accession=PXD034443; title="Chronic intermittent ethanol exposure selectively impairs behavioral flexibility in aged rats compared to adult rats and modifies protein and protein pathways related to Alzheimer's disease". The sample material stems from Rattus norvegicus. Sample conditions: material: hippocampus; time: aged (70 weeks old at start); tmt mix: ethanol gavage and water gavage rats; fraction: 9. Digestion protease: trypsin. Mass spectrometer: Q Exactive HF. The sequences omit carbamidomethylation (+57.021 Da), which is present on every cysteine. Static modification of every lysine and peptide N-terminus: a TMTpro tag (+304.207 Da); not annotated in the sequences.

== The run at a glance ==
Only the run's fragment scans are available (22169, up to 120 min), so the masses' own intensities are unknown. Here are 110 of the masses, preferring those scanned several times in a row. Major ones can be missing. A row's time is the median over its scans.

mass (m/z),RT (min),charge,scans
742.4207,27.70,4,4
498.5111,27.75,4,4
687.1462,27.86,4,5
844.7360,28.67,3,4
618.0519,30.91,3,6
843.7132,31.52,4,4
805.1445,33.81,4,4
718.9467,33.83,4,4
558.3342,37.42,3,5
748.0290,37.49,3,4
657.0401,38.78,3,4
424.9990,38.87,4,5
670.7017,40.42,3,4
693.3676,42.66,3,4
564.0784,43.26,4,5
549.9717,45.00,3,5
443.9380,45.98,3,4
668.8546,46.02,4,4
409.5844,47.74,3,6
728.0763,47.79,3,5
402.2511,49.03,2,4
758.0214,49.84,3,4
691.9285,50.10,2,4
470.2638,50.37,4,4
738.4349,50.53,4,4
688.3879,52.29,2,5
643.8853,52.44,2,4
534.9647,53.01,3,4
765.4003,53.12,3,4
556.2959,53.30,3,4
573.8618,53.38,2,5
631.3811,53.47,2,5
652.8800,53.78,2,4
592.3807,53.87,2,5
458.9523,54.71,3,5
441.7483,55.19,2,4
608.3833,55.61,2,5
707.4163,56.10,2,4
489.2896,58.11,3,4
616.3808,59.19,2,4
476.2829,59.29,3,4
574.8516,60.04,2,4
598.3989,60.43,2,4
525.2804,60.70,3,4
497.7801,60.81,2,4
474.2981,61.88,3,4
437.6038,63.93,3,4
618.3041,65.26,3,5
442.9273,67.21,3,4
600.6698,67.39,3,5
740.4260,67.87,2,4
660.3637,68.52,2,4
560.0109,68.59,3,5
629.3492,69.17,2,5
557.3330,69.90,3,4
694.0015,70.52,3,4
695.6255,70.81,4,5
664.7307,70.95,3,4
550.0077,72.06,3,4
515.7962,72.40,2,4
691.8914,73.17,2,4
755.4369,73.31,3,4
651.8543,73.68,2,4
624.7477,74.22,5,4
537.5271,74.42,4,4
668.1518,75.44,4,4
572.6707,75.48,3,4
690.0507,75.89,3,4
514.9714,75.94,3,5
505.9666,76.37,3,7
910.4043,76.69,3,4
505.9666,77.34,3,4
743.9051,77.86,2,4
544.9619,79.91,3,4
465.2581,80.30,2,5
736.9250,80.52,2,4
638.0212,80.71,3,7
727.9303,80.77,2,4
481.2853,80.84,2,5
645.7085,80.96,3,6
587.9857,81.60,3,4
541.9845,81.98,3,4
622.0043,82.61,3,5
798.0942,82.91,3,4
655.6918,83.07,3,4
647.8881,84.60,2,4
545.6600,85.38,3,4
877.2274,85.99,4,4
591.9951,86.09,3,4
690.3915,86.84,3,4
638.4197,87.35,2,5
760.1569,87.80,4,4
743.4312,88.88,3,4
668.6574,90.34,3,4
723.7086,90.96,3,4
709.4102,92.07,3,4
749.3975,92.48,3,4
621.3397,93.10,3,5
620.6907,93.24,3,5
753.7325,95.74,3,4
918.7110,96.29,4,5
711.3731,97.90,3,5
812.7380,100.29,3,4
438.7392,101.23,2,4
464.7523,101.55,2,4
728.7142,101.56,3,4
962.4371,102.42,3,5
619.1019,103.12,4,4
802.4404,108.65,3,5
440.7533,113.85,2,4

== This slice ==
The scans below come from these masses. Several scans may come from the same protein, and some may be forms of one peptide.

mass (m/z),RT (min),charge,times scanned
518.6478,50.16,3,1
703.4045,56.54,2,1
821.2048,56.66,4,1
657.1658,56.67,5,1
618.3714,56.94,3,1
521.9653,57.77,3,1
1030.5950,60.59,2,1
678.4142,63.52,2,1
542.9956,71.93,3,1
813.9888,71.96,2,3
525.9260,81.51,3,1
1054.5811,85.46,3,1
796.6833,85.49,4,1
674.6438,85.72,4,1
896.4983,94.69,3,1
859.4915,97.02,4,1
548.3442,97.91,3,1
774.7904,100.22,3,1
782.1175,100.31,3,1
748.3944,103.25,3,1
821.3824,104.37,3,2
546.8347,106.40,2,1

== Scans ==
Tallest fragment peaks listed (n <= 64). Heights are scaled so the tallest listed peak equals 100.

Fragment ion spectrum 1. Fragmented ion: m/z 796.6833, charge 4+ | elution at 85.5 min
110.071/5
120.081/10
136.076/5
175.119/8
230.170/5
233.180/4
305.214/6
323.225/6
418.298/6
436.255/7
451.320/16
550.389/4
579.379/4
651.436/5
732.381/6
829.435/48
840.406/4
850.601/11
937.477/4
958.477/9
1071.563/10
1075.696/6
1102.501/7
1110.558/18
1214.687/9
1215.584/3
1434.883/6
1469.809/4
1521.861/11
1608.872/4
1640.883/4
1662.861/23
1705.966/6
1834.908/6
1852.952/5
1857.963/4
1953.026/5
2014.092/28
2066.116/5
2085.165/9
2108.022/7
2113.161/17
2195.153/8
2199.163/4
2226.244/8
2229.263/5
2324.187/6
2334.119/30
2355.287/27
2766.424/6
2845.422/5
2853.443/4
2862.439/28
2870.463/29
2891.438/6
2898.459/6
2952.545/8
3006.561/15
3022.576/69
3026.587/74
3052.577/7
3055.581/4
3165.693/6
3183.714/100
Fragment assignments:
| m/z | ion |
|---|---|
| 175.119 | y1 +R |
| 732.381 | y8 |
| 829.435 | y9 +P |
| 958.477 | y10 +E |
| 1071.563 | y11 +L |
| 1640.883 | y17 |
| 1834.908 | y19 +GD(+21.98) |
| 2108.022 | y21 +CL |
| 2334.119 | y23 +PE |
| 2766.424 | y24 +K |
| 418.298 | b1 +L |
| 850.601 | b2 +K |
| 2014.092 | b13 |
| 2113.161 | b14 +V |
| 2226.244 | b15 +L |
| 2355.287 | b16 +E |
| 2085.165 | a14 |
| 3183.714 | prec |
| 305.214 | whole tag |
Best hit: LKPECLGDISVGNVLEPGAGAVMAR with a sodium ion in place of a proton (+21.982 Da); the site is not settled
Confidence in the match: 90%

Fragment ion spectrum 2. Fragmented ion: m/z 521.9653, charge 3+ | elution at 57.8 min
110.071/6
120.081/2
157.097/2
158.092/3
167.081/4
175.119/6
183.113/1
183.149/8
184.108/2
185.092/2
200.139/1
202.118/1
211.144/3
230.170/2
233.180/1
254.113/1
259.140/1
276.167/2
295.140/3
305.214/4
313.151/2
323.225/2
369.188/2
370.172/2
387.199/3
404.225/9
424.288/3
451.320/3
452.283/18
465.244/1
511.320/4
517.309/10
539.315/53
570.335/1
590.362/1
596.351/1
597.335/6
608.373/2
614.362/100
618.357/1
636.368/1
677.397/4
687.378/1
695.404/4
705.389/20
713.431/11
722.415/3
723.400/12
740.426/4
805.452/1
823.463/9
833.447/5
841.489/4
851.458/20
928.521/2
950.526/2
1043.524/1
Fragment assignments:
| m/z | ion |
|---|---|
| 175.119 | y1 +R |
| 276.167 | y2 +T |
| 404.225 | y3 +Q |
| 517.309 | y4 +I |
| 614.362 | y5 +P |
| 713.431 | y6 +V |
| 841.489 | y7 +Q |
| 928.521 | y8 +S |
| 452.283 | b1 +F |
| 539.315 | b2 +S |
| 636.368 | b3 +P |
| 723.400 | b4 +S |
| 851.458 | b5 +Q |
| 950.526 | b6 +V |
| 158.092 | y1-17 |
| 259.140 | y2-17 |
| 387.199 | y3-17 |
| 596.351 | y5-18 |
| 597.335 | y5-17 |
| 618.357 | b3-18 |
| 705.389 | b4-18 |
| 833.447 | b5-18 |
| 424.288 | a1 |
| 511.320 | a2 |
| 608.373 | a3 |
| 695.404 | a4 |
| 823.463 | a5 |
| 157.097 | int. SP-28 |
| 167.081 | int. SP-18 |
| 183.149 | int. PI-28 |
| 185.092 | int. SP |
| 211.144 | int. PI |
| 295.140 | int. PSQ-18 |
| 313.151 | int. PSQ |
| 120.081 | Imm-F |
| 305.214 | whole tag |
Best hit: FSPSQVPIQTR
Confidence in the match: 99%

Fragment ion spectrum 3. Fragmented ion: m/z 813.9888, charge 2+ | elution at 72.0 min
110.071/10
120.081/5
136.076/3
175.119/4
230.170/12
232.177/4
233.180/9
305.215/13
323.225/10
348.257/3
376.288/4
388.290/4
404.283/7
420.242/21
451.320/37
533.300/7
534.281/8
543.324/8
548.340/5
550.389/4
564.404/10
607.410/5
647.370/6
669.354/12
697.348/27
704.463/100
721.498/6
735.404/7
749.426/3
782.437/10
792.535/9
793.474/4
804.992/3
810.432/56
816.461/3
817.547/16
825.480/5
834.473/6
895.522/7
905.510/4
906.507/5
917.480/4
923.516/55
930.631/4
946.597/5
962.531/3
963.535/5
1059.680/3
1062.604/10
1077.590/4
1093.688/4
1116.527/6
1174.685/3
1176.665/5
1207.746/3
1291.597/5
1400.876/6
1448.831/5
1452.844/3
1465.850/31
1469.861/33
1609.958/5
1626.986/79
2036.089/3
Fragment assignments:
| m/z | ion |
|---|---|
| 451.320 | y1 +K |
| 550.389 | y2 +V |
| 607.410 | y3 +G |
| 704.463 | y4 +P |
| 817.547 | y5 +L |
| 930.631 | y6 +L |
| 1093.688 | y7 +Y |
| 1207.746 | y8 +N |
| 420.242 | b1 +D |
| 534.281 | b2 +N |
| 697.348 | b3 +Y |
| 810.432 | b4 +L |
| 923.516 | b5 +L |
| 1077.590 | b7 +PG |
| 1176.665 | b8 +V |
| 905.510 | b5-18 |
| 669.354 | a3 |
| 782.437 | a4 |
| 895.522 | a5 |
| 136.076 | Imm-Y |
| 305.215 | whole tag |
Best hit: DNYLLPGVK
Confidence in the match: 99%

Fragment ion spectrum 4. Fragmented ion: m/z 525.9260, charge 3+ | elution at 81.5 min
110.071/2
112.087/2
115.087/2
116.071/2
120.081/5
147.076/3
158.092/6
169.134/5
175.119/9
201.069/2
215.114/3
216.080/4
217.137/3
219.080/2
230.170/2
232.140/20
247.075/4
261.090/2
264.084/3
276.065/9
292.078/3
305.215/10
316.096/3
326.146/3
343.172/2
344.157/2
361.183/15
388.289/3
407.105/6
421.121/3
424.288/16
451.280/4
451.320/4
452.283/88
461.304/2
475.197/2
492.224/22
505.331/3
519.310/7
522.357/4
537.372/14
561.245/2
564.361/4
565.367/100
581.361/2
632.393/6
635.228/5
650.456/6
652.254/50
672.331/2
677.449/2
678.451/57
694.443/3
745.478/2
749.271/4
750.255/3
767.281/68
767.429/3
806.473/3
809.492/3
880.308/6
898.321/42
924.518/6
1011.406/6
Fragment assignments:
| m/z | ion |
|---|---|
| 175.119 | y1 +R |
| 232.140 | y2 +G |
| 361.183 | y3 +E |
| 492.224 | y4 +M |
| 652.254 | y5 +C |
| 767.281 | y6 +D |
| 898.321 | y7 +M |
| 1011.406 | y8 +L |
| 452.283 | b1 +F |
| 565.367 | b2 +I |
| 678.451 | b3 +L |
| 809.492 | b4 +M |
| 924.518 | b5 +D |
| 158.092 | y1-17 |
| 215.114 | y2-17 |
| 343.172 | y3-18 |
| 344.157 | y3-17 |
| 475.197 | y4-17 |
| 635.228 | y5-17 |
| 749.271 | y6-18 |
| 750.255 | y6-17 |
| 880.308 | y7-18 |
| 424.288 | a1 |
| 537.372 | a2 |
| 650.456 | a3 |
| 219.080 | int. MD-28 |
| 247.075 | int. MD |
| 261.090 | int. ME |
| 264.084 | int. CM-28 |
| 276.065 | int. DC |
| 292.078 | int. CM |
| 407.105 | int. MDC |
| 421.121 | int. CME |
| 112.087 | Imm-R-17 |
| 120.081 | Imm-F |
| 305.215 | whole tag |
Best hit: FILMDCMEGR
Confidence in the match: 99%

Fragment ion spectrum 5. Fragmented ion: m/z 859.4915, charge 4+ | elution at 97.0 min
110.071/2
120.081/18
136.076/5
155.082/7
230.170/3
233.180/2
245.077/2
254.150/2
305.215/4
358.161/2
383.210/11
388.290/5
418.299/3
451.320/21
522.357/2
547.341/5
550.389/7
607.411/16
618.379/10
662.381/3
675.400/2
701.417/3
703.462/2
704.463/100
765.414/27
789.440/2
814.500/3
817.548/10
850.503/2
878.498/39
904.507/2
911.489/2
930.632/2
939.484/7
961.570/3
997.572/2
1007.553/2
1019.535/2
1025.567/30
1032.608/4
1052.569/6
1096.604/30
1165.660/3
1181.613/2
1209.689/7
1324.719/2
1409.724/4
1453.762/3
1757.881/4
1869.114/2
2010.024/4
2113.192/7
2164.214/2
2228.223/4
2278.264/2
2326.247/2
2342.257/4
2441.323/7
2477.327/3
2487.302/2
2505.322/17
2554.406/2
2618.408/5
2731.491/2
Against scan 3, the neutral mass is about 1807.97 Da heavier. Shared peaks include scan 3's y1, y2, y3, y4, y5 and y6. Shifted by that mass: that scan's b1 to 2228.223 (b14 here), b2 to 2342.257 (b15 here), b3 to 2505.322 (b16 here), b4 to 2618.408 (b17 here), b5 to 2731.491 (b18 here).
Fragment assignments:
| m/z | ion |
|---|---|
| 451.320 | y1 +K |
| 550.389 | y2 +V |
| 607.411 | y3 +G |
| 704.463 | y4 +P |
| 817.548 | y5 +L |
| 930.632 | y6 +L |
| 1869.114 | y11 |
| 418.299 | b1 +L |
| 547.341 | b2 +E |
| 618.379 | b3 +A |
| 765.414 | b4 +M(+15.99) |
| 878.498 | b5 +L |
| 1025.567 | b6 +F |
| 1096.604 | b7 +A |
| 1209.689 | b8 +I |
| 1324.719 | b9 +D |
| 1453.762 | b10 +E |
| 2113.192 | b13 +INK |
| 2228.223 | b14 +D |
| 2342.257 | b15 +N |
| 2505.322 | b16 +Y |
| 2618.408 | b17 +L |
| 2731.491 | b18 +L |
| 701.417 | b4-64 |
| 814.500 | b5-64 |
| 961.570 | b6-64 |
| 1007.553 | b6-18 |
| 1032.608 | b7-64 |
| 2164.214 | b14-64 |
| 2278.264 | b15-64 |
| 2441.323 | b16-64 |
| 2487.302 | b16-18 |
| 2554.406 | b17-64 |
| 850.503 | a5 |
| 997.572 | a6 |
| 2477.327 | a16 |
| 155.082 | int. PG |
| 245.077 | int. DE |
| 254.150 | int. PGV |
| 358.161 | int. IDE |
| 662.381 | int. NKD |
| 120.081 | Imm-F |
| 136.076 | Imm-Y |
| 305.215 | whole tag |
Best hit: LEAM(+15.99)LFAIDEINKDNYLLPGVK
Confidence in the match: 99%

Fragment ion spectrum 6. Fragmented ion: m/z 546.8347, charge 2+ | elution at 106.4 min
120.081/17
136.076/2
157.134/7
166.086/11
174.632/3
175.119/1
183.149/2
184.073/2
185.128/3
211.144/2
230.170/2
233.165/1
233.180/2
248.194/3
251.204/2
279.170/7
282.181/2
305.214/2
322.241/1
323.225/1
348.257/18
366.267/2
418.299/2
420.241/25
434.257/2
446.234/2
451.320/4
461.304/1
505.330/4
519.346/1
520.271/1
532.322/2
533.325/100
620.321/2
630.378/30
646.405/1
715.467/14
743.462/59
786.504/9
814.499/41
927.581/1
Fragment assignments:
| m/z | ion |
|---|---|
| 166.086 | y1 +F |
| 279.170 | y2 +L |
| 420.241 | b1 +D |
| 533.325 | b2 +L |
| 630.378 | b3 +P |
| 743.462 | b4 +L |
| 814.499 | b5 +A |
| 927.581 | b6 +L |
| 505.330 | a2 |
| 715.467 | a4 |
| 786.504 | a5 |
| 157.134 | int. LA-28 |
| 183.149 | int. LP-28 |
| 185.128 | int. LA |
| 211.144 | int. LP |
| 282.181 | int. PLA |
| 120.081 | Imm-F |
| 305.214 | whole tag |
Best hit: DLPLALF
Confidence in the match: 99%

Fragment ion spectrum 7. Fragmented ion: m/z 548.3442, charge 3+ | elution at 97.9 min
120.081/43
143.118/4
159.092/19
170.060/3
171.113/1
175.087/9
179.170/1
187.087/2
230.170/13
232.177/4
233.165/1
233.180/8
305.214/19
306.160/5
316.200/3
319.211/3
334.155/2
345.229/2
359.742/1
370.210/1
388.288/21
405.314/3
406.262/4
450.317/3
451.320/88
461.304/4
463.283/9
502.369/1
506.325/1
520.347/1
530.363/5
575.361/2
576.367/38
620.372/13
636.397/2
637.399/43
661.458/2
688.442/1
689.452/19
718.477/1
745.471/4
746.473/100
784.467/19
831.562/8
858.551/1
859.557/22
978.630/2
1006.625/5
Fragment assignments:
| m/z | ion |
|---|---|
| 451.320 | y1 +K |
| 637.399 | y2 +W |
| 784.467 | y3 +F |
| 406.262 | b1 +T |
| 463.283 | b2 +G |
| 576.367 | b3 +L |
| 689.452 | b4 +L |
| 746.473 | b5 +G |
| 859.557 | b6 +I |
| 1006.625 | b7 +F |
| 620.372 | y2-17 |
| 661.458 | a4 |
| 718.477 | a5 |
| 831.562 | a6 |
| 978.630 | a7 |
| 143.118 | int. GL-28 |
| 171.113 | int. GL |
| 306.160 | int. FW-28 |
| 334.155 | int. FW |
| 120.081 | Imm-F |
| 159.092 | Imm-W |
| 305.214 | whole tag |
Best hit: TGLLGIFWK
Confidence in the match: 99%

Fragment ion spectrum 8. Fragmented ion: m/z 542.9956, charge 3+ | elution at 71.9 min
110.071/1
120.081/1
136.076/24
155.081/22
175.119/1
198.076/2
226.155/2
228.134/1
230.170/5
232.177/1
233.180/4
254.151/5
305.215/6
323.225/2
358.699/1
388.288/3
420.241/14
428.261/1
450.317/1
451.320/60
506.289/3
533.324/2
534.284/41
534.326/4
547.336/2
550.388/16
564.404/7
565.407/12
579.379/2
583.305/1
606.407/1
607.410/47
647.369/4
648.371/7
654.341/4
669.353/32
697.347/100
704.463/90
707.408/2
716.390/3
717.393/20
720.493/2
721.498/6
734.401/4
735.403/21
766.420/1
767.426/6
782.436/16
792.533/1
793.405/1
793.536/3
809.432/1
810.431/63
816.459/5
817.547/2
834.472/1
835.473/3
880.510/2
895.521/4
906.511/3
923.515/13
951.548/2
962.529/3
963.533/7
Same neutral mass as scan 3, at another charge and at about the same time. Recurring here: scan 3's b3, b4, b5, y1, y2, y3, y4 and y5.
Fragment assignments:
| m/z | ion |
|---|---|
| 451.320 | y1 +K |
| 550.388 | y2 +V |
| 607.410 | y3 +G |
| 704.463 | y4 +P |
| 817.547 | y5 +L |
| 420.241 | b1 +D |
| 534.284 | b2 +N |
| 697.347 | b3 +Y |
| 810.431 | b4 +L |
| 923.515 | b5 +L |
| 793.405 | b4-17 |
| 506.289 | a2 |
| 669.353 | a3 |
| 782.436 | a4 |
| 895.521 | a5 |
| 155.081 | int. PG |
| 254.151 | int. PGV |
| 136.076 | Imm-Y |
| 305.215 | whole tag |
Best hit: DNYLLPGVK
Confidence in the match: 99%

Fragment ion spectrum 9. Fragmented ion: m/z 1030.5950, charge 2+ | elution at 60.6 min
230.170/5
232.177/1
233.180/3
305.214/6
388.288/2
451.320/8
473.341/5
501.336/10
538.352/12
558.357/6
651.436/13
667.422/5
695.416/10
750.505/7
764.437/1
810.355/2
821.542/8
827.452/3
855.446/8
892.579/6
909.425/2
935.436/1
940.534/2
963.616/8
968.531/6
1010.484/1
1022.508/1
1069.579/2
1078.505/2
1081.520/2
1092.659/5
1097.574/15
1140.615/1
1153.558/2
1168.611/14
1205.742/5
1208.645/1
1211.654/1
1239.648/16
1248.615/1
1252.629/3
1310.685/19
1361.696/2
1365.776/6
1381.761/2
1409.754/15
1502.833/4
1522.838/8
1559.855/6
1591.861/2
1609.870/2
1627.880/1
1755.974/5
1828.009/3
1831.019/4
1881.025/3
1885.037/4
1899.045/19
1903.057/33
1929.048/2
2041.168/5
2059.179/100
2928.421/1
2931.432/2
Fragment assignments:
| m/z | ion |
|---|---|
| 451.320 | y1 +K |
| 538.352 | y2 +S |
| 651.436 | y3 +L |
| 750.505 | y4 +V |
| 821.542 | y5 +A |
| 892.579 | y6 +A |
| 963.616 | y7 +A |
| 1092.659 | y8 +E |
| 1205.742 | y9 +L |
| 1365.776 | y10 +C |
| 1502.833 | y11 +H |
| 1559.855 | y12 +G |
| 501.336 | b2 +PV |
| 558.357 | b3 +G |
| 695.416 | b4 +H |
| 855.446 | b5 +C |
| 968.531 | b6 +L |
| 1097.574 | b7 +E |
| 1168.611 | b8 +A |
| 1239.648 | b9 +A |
| 1310.685 | b10 +A |
| 1409.754 | b11 +V |
| 1522.838 | b12 +L |
| 1609.870 | b13 +S |
| 1591.861 | b13-18 |
| 473.341 | a2 |
| 667.422 | a4 |
| 827.452 | a5 |
| 940.534 | a6 |
| 1069.579 | a7 |
| 1140.615 | a8 |
| 1211.654 | a9 |
| 1381.761 | a11 |
| 305.214 | whole tag |
Best hit: PVGHCLEAAAVLSK
Confidence in the match: 99%

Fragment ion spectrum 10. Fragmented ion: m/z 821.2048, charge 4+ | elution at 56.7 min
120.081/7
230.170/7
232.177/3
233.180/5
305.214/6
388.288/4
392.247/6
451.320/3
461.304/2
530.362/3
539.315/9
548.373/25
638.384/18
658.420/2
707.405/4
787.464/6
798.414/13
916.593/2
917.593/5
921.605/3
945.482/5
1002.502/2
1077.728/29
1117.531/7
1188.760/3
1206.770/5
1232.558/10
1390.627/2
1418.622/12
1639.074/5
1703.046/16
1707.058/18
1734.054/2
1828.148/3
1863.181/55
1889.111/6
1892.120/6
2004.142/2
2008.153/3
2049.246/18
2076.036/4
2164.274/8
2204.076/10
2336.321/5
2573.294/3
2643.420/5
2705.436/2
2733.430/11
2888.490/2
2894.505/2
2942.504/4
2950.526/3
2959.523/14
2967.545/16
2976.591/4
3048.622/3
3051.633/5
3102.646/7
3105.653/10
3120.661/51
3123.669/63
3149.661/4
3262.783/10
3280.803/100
Fragment assignments:
| m/z | ion |
|---|---|
| 451.320 | y1 +K |
| 548.373 | y2 +P |
| 1077.728 | y4 +PK |
| 1206.770 | y5 +E |
| 1639.074 | y6 +K |
| 392.247 | b1 +S |
| 539.315 | b2 +F |
| 638.384 | b3 +V |
| 798.414 | b4 +C |
| 945.482 | b5 +F |
| 1002.502 | b6 +G |
| 1117.531 | b7 +D |
| 1232.558 | b8 +D |
| 1418.622 | b10 +GE |
| 2076.036 | b13 +PQK |
| 530.362 | y2-18 |
| 1188.760 | y5-18 |
| 1390.627 | a10 |
| 658.420 | int. PQK |
| 787.464 | int. EPQK |
| 120.081 | Imm-F |
| 305.214 | whole tag |
Best hit: SFVCFGDDGEPQKEPKPK
Confidence in the match: 99%

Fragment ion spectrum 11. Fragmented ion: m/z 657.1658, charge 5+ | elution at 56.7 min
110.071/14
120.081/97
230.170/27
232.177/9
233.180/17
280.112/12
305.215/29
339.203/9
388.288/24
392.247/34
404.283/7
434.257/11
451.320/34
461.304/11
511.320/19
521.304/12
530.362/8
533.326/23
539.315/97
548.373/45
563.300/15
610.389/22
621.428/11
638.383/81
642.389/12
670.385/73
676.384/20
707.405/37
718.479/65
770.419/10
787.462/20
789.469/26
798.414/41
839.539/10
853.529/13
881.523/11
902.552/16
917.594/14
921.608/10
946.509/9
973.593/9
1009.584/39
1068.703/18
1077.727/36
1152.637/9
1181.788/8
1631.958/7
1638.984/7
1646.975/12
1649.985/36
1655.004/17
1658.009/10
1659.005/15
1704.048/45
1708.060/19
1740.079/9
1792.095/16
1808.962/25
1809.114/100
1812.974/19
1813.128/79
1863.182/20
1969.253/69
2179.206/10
The same neutral mass as scan 10, in a different charge state and at about the same time. Recurring here: scan 10's b1, b2, b3, b4, y1, y2 and y4.
Fragment assignments:
| m/z | ion |
|---|---|
| 451.320 | y1 +K |
| 548.373 | y2 +P |
| 1077.727 | y4 +PK |
| 392.247 | b1 +S |
| 539.315 | b2 +F |
| 638.383 | b3 +V |
| 798.414 | b4 +C |
| 530.362 | y2-18 |
| 521.304 | b2-18 |
| 511.320 | a2 |
| 610.389 | a3 |
| 770.419 | a4 |
| 787.462 | int. EPQK |
| 120.081 | Imm-F |
| 305.215 | whole tag |
Best hit: SFVCFGDDGEPQKEPKPK
Confidence in the match: 90%

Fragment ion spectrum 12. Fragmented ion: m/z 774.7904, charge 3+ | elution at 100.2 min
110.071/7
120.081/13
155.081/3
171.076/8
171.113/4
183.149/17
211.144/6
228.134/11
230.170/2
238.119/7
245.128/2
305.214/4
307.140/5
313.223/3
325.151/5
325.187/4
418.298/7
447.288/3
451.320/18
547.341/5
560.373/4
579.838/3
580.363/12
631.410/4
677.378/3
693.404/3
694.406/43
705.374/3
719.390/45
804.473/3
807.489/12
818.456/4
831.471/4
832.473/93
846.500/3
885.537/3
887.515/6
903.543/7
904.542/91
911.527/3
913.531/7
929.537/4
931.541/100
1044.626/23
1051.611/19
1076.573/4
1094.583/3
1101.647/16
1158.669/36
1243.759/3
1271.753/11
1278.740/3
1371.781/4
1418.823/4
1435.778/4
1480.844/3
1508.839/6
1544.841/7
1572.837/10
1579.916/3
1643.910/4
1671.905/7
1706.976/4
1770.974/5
Fragment assignments:
| m/z | ion |
|---|---|
| 451.320 | y1 +K |
| 580.363 | y2 +E |
| 694.406 | y3 +N |
| 807.489 | y4 +I |
| 904.542 | y5 +P |
| 1051.611 | y6 +F |
| 1278.740 | y9 +GGL |
| 418.298 | b1 +I |
| 547.341 | b2 +E |
| 719.390 | b4 +GD |
| 832.473 | b5 +L |
| 931.541 | b6 +V |
| 1044.626 | b7 +L |
| 1101.647 | b8 +G |
| 1158.669 | b9 +G |
| 1271.753 | b10 +L |
| 1418.823 | b11 +F |
| 677.378 | y3-17 |
| 887.515 | y5-17 |
| 913.531 | b6-18 |
| 804.473 | a5 |
| 903.543 | a6 |
| 1243.759 | a10 |
| 171.113 | int. LG |
| 183.149 | int. PI-28 |
| 211.144 | int. PI |
| 228.134 | int. IN |
| 245.128 | int. FP |
| 325.187 | int. PIN |
| 120.081 | Imm-F |
| 305.214 | whole tag |
Best hit: IEGDLVLGGLFPINEK
Confidence in the match: 99%

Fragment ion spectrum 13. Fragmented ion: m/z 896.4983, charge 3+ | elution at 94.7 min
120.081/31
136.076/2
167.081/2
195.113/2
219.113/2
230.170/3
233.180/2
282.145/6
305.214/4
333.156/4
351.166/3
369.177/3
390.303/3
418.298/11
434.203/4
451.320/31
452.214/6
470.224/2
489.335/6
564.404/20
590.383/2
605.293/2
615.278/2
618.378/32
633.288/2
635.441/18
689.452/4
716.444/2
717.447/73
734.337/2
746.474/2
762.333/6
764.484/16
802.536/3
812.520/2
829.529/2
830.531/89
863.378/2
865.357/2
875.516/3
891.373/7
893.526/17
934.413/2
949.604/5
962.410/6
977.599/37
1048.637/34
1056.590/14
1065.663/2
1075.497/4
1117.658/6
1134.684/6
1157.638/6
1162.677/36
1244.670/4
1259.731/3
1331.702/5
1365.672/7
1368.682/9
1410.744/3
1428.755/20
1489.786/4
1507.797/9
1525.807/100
Fragment assignments:
| m/z | ion |
|---|---|
| 451.320 | y1 +K |
| 564.404 | y2 +L |
| 635.441 | y3 +A |
| 764.484 | y4 +E |
| 893.526 | y5 +E |
| 1056.590 | y6 +Y |
| 1157.638 | y7 +T |
| 1244.670 | y8 +S |
| 1331.702 | y9 +S |
| 1428.755 | y10 +P |
| 1525.807 | y11 +P |
| 418.298 | b1 +I |
| 489.335 | b2 +A |
| 618.378 | b3 +E |
| 717.447 | b4 +V |
| 830.531 | b5 +L |
| 977.599 | b6 +F |
| 1048.637 | b7 +A |
| 1162.677 | b8 +N |
| 1259.731 | b9 +P |
| 746.474 | y4-18 |
| 875.516 | y5-18 |
| 1410.744 | y10-18 |
| 1507.797 | y11-18 |
| 812.520 | b5-18 |
| 390.303 | a1 |
| 590.383 | a3 |
| 689.452 | a4 |
| 802.536 | a5 |
| 949.604 | a6 |
| 1134.684 | a8 |
| 195.113 | int. PP |
| 219.113 | int. FA |
| 282.145 | int. PPS |
| 333.156 | int. FAN |
| 369.177 | int. PPSS |
| 470.224 | int. PPSST |
| 633.288 | int. PPSSTY |
| 120.081 | Imm-F |
| 136.076 | Imm-Y |
| 305.214 | whole tag |
Best hit: IAEVLFANPPSSTYEEALK
Confidence in the match: 99%

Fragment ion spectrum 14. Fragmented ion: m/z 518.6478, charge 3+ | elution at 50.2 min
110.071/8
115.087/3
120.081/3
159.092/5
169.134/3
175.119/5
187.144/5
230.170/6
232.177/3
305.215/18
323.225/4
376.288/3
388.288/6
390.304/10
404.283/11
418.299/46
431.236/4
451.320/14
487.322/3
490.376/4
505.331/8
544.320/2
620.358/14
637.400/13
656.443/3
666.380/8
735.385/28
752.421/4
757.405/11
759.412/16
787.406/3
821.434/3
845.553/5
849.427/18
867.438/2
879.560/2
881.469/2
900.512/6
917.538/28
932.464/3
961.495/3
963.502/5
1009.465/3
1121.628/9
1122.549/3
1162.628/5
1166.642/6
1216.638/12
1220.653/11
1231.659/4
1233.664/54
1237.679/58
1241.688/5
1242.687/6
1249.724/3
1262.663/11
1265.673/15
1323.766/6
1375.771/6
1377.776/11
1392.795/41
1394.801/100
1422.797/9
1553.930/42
Fragment assignments:
| m/z | ion |
|---|---|
| 451.320 | y1 +K |
| 637.400 | y2 +W |
| 752.421 | y3 +D |
| 881.469 | y4 +E |
| 404.283 | b1 +V |
| 917.538 | b5 |
| 656.443 | b3-17 |
| 900.512 | b5-17 |
| 376.288 | a1 |
| 1553.930 | prec |
| 159.092 | Imm-W |
| 305.215 | whole tag |
Best hit: VLREDWK
Confidence in the match: 90%

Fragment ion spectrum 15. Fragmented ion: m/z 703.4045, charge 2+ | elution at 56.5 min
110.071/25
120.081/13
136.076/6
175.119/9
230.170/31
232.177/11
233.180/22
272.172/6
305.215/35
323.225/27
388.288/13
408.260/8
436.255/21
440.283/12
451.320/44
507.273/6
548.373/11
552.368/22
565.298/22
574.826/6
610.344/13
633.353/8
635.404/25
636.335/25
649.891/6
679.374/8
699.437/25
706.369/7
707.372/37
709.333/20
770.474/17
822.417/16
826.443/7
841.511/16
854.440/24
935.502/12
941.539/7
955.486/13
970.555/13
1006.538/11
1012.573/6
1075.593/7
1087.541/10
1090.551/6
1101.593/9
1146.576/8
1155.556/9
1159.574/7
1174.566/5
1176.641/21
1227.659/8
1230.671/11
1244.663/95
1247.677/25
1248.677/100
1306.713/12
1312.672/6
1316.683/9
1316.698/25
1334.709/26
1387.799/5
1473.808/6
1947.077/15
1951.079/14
Fragment assignments:
| m/z | ion |
|---|---|
| 451.320 | y1 +K |
| 552.368 | y2 +T |
| 699.437 | y3 +F |
| 770.474 | y4 +A |
| 841.511 | y5 +A |
| 970.555 | y6 +E |
| 436.255 | b1 +M |
| 565.298 | b2 +E |
| 636.335 | b3 +A |
| 707.372 | b4 +A |
| 854.440 | b5 +F |
| 955.486 | b6 +T |
| 408.260 | a1 |
| 679.374 | a4 |
| 826.443 | a5 |
| 120.081 | Imm-F |
| 305.215 | whole tag |
Best hit: MEAAFTK
Confidence in the match: 99%

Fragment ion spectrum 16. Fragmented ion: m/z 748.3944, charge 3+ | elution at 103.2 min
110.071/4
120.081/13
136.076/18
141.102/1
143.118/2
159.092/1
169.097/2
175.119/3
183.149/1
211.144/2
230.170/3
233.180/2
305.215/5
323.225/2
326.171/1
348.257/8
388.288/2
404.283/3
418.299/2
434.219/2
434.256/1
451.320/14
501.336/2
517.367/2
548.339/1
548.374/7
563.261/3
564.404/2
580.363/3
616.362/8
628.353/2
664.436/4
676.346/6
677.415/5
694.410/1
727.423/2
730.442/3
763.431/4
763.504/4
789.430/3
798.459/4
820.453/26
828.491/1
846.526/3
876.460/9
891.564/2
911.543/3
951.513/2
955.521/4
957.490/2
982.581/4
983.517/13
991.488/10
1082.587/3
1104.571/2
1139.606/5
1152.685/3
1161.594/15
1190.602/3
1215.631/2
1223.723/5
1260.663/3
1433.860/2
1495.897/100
Fragment assignments:
| m/z | ion |
|---|---|
| 175.119 | y1 +R |
| 434.219 | y3 +QM |
| 563.261 | y4 +E |
| 676.346 | y5 +L |
| 789.430 | y6 +I |
| 876.460 | y7 +S |
| 991.488 | y8 +D |
| 1104.571 | y9 +I |
| 1161.594 | y10 +G |
| 1260.663 | y11 +V |
| 501.336 | b2 +PV |
| 616.362 | b3 +D |
| 763.431 | b4 +F |
| 820.453 | b5 +G |
| 983.517 | b6 +Y |
| 1082.587 | b7 +V |
| 1139.606 | b8 +G |
| 955.521 | a6 |
| 120.081 | Imm-F |
| 136.076 | Imm-Y |
| 305.215 | whole tag |
Best hit: PVDFGYVGIDSILEQMR
Confidence in the match: 99%

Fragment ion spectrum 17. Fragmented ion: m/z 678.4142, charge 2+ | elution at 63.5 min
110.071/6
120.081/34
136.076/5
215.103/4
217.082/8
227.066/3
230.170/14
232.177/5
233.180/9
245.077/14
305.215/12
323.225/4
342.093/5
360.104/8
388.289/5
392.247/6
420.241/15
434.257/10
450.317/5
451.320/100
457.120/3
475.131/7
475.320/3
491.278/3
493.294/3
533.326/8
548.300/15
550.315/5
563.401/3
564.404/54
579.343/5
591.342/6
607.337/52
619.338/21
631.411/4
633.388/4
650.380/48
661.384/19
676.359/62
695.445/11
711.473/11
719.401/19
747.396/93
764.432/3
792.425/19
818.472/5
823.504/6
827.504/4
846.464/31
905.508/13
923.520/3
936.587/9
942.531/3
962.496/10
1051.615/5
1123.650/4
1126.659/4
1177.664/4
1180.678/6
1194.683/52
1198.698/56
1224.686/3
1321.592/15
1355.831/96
Fragment assignments:
| m/z | ion |
|---|---|
| 451.320 | y1 +K |
| 564.404 | y2 +L |
| 695.445 | y3 +M |
| 936.587 | y6 +AVA |
| 420.241 | b1 +D |
| 491.278 | b2 +A |
| 661.384 | b4 +VA |
| 792.425 | b5 +M |
| 905.508 | b6 +L |
| 392.247 | a1 |
| 633.388 | a4 |
| 764.432 | a5 |
| 1355.831 | prec |
| 305.215 | whole tag |
Best hit: DAVAMLK
Confidence in the match: 95%
Probably co-isolated: EGGAGAVDEDDFIK (3+), giving b3 548.300, b4 619.338, b5 676.359, y3 711.473, b6 747.396, b7 846.464

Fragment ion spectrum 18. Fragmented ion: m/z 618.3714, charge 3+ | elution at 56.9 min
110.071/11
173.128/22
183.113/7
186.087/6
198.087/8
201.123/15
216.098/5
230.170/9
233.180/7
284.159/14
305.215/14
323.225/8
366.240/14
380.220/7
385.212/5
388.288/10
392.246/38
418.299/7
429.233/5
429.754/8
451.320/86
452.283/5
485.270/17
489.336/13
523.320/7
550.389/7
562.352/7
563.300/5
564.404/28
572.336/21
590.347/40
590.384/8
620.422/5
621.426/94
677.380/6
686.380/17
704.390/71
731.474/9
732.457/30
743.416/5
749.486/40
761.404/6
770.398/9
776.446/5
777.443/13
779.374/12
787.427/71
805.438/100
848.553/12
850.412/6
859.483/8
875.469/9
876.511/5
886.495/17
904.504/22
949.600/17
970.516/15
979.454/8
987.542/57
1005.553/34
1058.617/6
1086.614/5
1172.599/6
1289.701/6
Fragment assignments:
| m/z | ion |
|---|---|
| 451.320 | y1 +K |
| 564.404 | y2 +L |
| 621.426 | y3 +G |
| 749.486 | y4 +Q |
| 848.553 | y5 +V |
| 949.600 | y6 +T |
| 392.246 | b1 +S |
| 590.347 | b3 +PT |
| 704.390 | b4 +N |
| 805.438 | b5 +T |
| 904.504 | b6 +V |
| 1005.553 | b7 +T |
| 1289.701 | b10 +VQG |
| 731.474 | y4-18 |
| 732.457 | y4-17 |
| 572.336 | b3-18 |
| 686.380 | b4-18 |
| 787.427 | b5-18 |
| 886.495 | b6-18 |
| 987.542 | b7-18 |
| 1086.614 | b8-18 |
| 562.352 | a3 |
| 777.443 | a5 |
| 876.511 | a6 |
| 173.128 | int. TV-28 |
| 183.113 | int. TV-18 |
| 186.087 | int. QG |
| 198.087 | int. TN-18 |
| 201.123 | int. TV |
| 216.098 | int. TN |
| 305.215 | whole tag |
Best hit: SPTNTVTVQGLK
Confidence in the match: 99%

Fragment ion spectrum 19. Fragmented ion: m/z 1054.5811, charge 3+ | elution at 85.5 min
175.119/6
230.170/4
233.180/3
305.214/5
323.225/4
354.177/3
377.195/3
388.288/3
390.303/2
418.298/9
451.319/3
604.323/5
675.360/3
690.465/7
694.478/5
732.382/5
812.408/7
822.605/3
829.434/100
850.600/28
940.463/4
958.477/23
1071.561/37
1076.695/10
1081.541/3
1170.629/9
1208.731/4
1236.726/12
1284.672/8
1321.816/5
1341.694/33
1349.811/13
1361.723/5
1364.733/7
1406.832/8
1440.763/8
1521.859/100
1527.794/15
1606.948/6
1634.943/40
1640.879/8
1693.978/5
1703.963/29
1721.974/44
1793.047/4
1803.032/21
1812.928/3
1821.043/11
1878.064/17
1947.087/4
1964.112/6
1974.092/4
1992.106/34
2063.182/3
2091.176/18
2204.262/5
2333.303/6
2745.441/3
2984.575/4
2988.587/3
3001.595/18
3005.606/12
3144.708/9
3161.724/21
Relative to scan 1, this peptide measures about 21.98 Da lighter. The peaks in common include scan 1's b1, b2, y1, y8, y9, y10, y11 and y17. Shifted by that mass: scan 1's b13 to 1992.106, b14 to 2091.176, b15 to 2204.262, b16 to 2333.303, y19 to 1812.928.
Fragment assignments:
| m/z | ion |
|---|---|
| 175.119 | y1 +R |
| 377.195 | y3 +MA |
| 604.323 | y6 +GAV |
| 675.360 | y7 +A |
| 732.382 | y8 +G |
| 829.434 | y9 +P |
| 958.477 | y10 +E |
| 1071.561 | y11 +L |
| 1170.629 | y12 +V |
| 1284.672 | y13 +N |
| 1341.694 | y14 +G |
| 1440.763 | y15 +V |
| 1527.794 | y16 +S |
| 1640.879 | y17 +I |
| 1812.928 | y19 +GD |
| 418.298 | b1 +L |
| 850.600 | b2 +K |
| 1076.695 | b4 +PE |
| 1236.726 | b5 +C |
| 1349.811 | b6 +L |
| 1406.832 | b7 +G |
| 1521.859 | b8 +D |
| 1634.943 | b9 +I |
| 1721.974 | b10 +S |
| 1821.043 | b11 +V |
| 1878.064 | b12 +G |
| 1992.106 | b13 +N |
| 2091.176 | b14 +V |
| 2204.262 | b15 +L |
| 2333.303 | b16 +E |
| 812.408 | y9-17 |
| 940.463 | y10-18 |
| 1703.963 | b10-18 |
| 1803.032 | b11-18 |
| 1974.092 | b13-18 |
| 390.303 | a1 |
| 822.605 | a2 |
| 1208.731 | a5 |
| 1321.816 | a6 |
| 1606.948 | a9 |
| 1693.978 | a10 |
| 1793.047 | a11 |
| 1964.112 | a13 |
| 2063.182 | a14 |
| 3161.724 | prec |
| 354.177 | int. PGAGA |
| 305.214 | whole tag |
Best hit: LKPECLGDISVGNVLEPGAGAVMAR
Confidence in the match: 99%

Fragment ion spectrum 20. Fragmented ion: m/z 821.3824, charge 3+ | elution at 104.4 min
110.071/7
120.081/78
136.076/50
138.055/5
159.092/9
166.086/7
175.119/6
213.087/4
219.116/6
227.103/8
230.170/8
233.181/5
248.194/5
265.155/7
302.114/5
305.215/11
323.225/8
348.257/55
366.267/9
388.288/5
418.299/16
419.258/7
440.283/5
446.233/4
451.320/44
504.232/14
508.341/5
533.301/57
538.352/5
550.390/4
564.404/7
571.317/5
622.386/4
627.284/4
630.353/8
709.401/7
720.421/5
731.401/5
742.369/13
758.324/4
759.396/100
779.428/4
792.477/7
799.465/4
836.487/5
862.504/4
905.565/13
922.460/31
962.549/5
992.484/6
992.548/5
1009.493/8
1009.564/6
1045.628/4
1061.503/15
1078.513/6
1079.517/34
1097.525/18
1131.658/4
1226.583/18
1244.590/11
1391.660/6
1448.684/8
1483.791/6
Fragment assignments: no ion series assigned
Best hit: unknown

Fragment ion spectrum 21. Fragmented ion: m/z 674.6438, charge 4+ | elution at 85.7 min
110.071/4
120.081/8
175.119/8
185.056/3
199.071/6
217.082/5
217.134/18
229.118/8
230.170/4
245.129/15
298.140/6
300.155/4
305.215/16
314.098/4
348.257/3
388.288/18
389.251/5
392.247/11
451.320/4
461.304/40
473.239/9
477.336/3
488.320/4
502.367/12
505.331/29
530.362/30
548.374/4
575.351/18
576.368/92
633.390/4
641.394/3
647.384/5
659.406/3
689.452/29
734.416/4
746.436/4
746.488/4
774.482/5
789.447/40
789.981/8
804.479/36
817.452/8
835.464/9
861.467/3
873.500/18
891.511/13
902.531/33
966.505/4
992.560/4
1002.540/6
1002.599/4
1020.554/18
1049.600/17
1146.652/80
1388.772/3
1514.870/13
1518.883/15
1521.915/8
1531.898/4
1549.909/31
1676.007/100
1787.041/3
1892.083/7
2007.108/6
Fragment assignments:
| m/z | ion |
|---|---|
| 175.119 | y1 +R |
| 389.251 | y3 +IT |
| 488.320 | y4 +V |
| 575.351 | y5 +S |
| 789.447 | y7 +DV |
| 902.531 | y8 +I |
| 1049.600 | y9 +F |
| 1146.652 | y10 +P |
| 789.981 | y11^2 +K |
| 1676.007 | y12 +P |
| 1892.083 | y14 +SE |
| 2007.108 | y15 +D |
| 392.247 | b1 +S |
| 505.331 | b2 +I |
| 576.368 | b3 +A |
| 689.452 | b4 +L |
| 804.479 | b5 +D |
| 891.511 | b6 +S |
| 1020.554 | b7 +E |
| 1549.909 | b9 +PK |
| 1787.041 | y13-18 |
| 873.500 | b6-18 |
| 1002.540 | b7-18 |
| 1531.898 | b9-18 |
| 477.336 | a2 |
| 548.374 | a3 |
| 992.560 | a7 |
| 1521.915 | a9 |
| 199.071 | int. SE-18 |
| 217.082 | int. SE |
| 217.134 | int. PF-28 |
| 229.118 | int. LD |
| 245.129 | int. PF |
| 300.155 | int. ALD |
| 473.239 | int. PFID |
| 502.367 | int. PK-28 |
| 530.362 | int. PK |
| 641.394 | int. EPK-18 |
| 659.406 | int. EPK |
| 746.436 | int. SEPK |
| 774.482 | int. PKPF |
| 1002.599 | int. PKPFID |
| 120.081 | Imm-F |
| 305.215 | whole tag |
Best hit: SIALDSEPKPFIDVSVITR
Confidence in the match: 99%

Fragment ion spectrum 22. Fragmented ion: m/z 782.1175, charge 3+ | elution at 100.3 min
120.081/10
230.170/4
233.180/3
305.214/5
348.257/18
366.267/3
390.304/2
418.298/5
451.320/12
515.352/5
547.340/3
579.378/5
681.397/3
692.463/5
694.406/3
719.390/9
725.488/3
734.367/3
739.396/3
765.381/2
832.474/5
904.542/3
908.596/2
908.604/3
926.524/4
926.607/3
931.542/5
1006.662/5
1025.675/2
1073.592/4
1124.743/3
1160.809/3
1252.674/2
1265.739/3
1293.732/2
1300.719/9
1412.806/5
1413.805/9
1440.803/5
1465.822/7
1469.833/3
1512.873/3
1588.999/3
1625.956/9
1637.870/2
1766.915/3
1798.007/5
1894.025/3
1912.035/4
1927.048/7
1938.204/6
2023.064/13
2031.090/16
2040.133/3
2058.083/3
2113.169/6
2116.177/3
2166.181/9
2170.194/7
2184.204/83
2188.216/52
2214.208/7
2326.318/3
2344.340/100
Fragment assignments: no ion series assigned
Best hit: none found

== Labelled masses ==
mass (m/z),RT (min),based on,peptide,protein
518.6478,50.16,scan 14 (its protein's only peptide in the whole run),VLREDWK,Kifap3 (rests on one peptide)
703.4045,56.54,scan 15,MEAAFTK,Camsap2
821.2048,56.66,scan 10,SFVCFGDDGEPQKEPKPK,Camsap2
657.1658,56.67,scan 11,SFVCFGDDGEPQKEPKPK,Camsap2
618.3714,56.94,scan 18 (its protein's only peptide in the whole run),SPTNTVTVQGLK,Ephb2 (rests on one peptide)
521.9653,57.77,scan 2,FSPSQVPIQTR,Camsap2
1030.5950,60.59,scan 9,PVGHCLEAAAVLSK,Pdhb
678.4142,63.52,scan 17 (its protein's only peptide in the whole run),DAVAMLK,Kdm3a (rests on one peptide)
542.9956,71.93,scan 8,DNYLLPGVK,Grm3
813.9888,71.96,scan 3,DNYLLPGVK,Grm3
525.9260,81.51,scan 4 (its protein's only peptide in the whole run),FILMDCMEGR,Lamtor2 (rests on one peptide)
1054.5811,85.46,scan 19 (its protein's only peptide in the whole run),LKPECLGDISVGNVLEPGAGAVMAR,Acaa1a (rests on one peptide)
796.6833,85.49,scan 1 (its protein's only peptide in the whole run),LKPECLGDISVGNVLEPGAGAVMAR + a sodium ion in place of a proton (+21.982 Da) (site open),Acaa1a (rests on one peptide)
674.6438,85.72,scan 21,SIALDSEPKPFIDVSVITR,Vps13c
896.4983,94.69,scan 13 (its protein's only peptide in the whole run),IAEVLFANPPSSTYEEALK,Rmdn1 (rests on one peptide)
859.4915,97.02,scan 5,LEAM(+15.99)LFAIDEINKDNYLLPGVK,Grm3
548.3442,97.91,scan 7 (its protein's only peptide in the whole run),TGLLGIFWK,Tmem167a (rests on one peptide)
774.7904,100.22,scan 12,IEGDLVLGGLFPINEK,Grm3
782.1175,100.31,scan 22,unknown,-
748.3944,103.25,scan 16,PVDFGYVGIDSILEQMR,Septin9
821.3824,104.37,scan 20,unknown,-
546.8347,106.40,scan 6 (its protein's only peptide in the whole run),DLPLALF,Rbks (rests on one peptide)

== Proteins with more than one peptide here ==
- Scans 2, 10, 11 and 15: 3 peptides of Calmodulin-regulated spectrin-associated protein 2 (Camsap2, D4AEC2). These scans cover residues 765-771 and 1000-1028 of its 1470 residues.
- Scans 3, 5, 8 and 12: 3 peptides of Metabotropic glutamate receptor 3 (Grm3, P31422). These scans cover residues 35-50 and 69-90 of its 879 residues.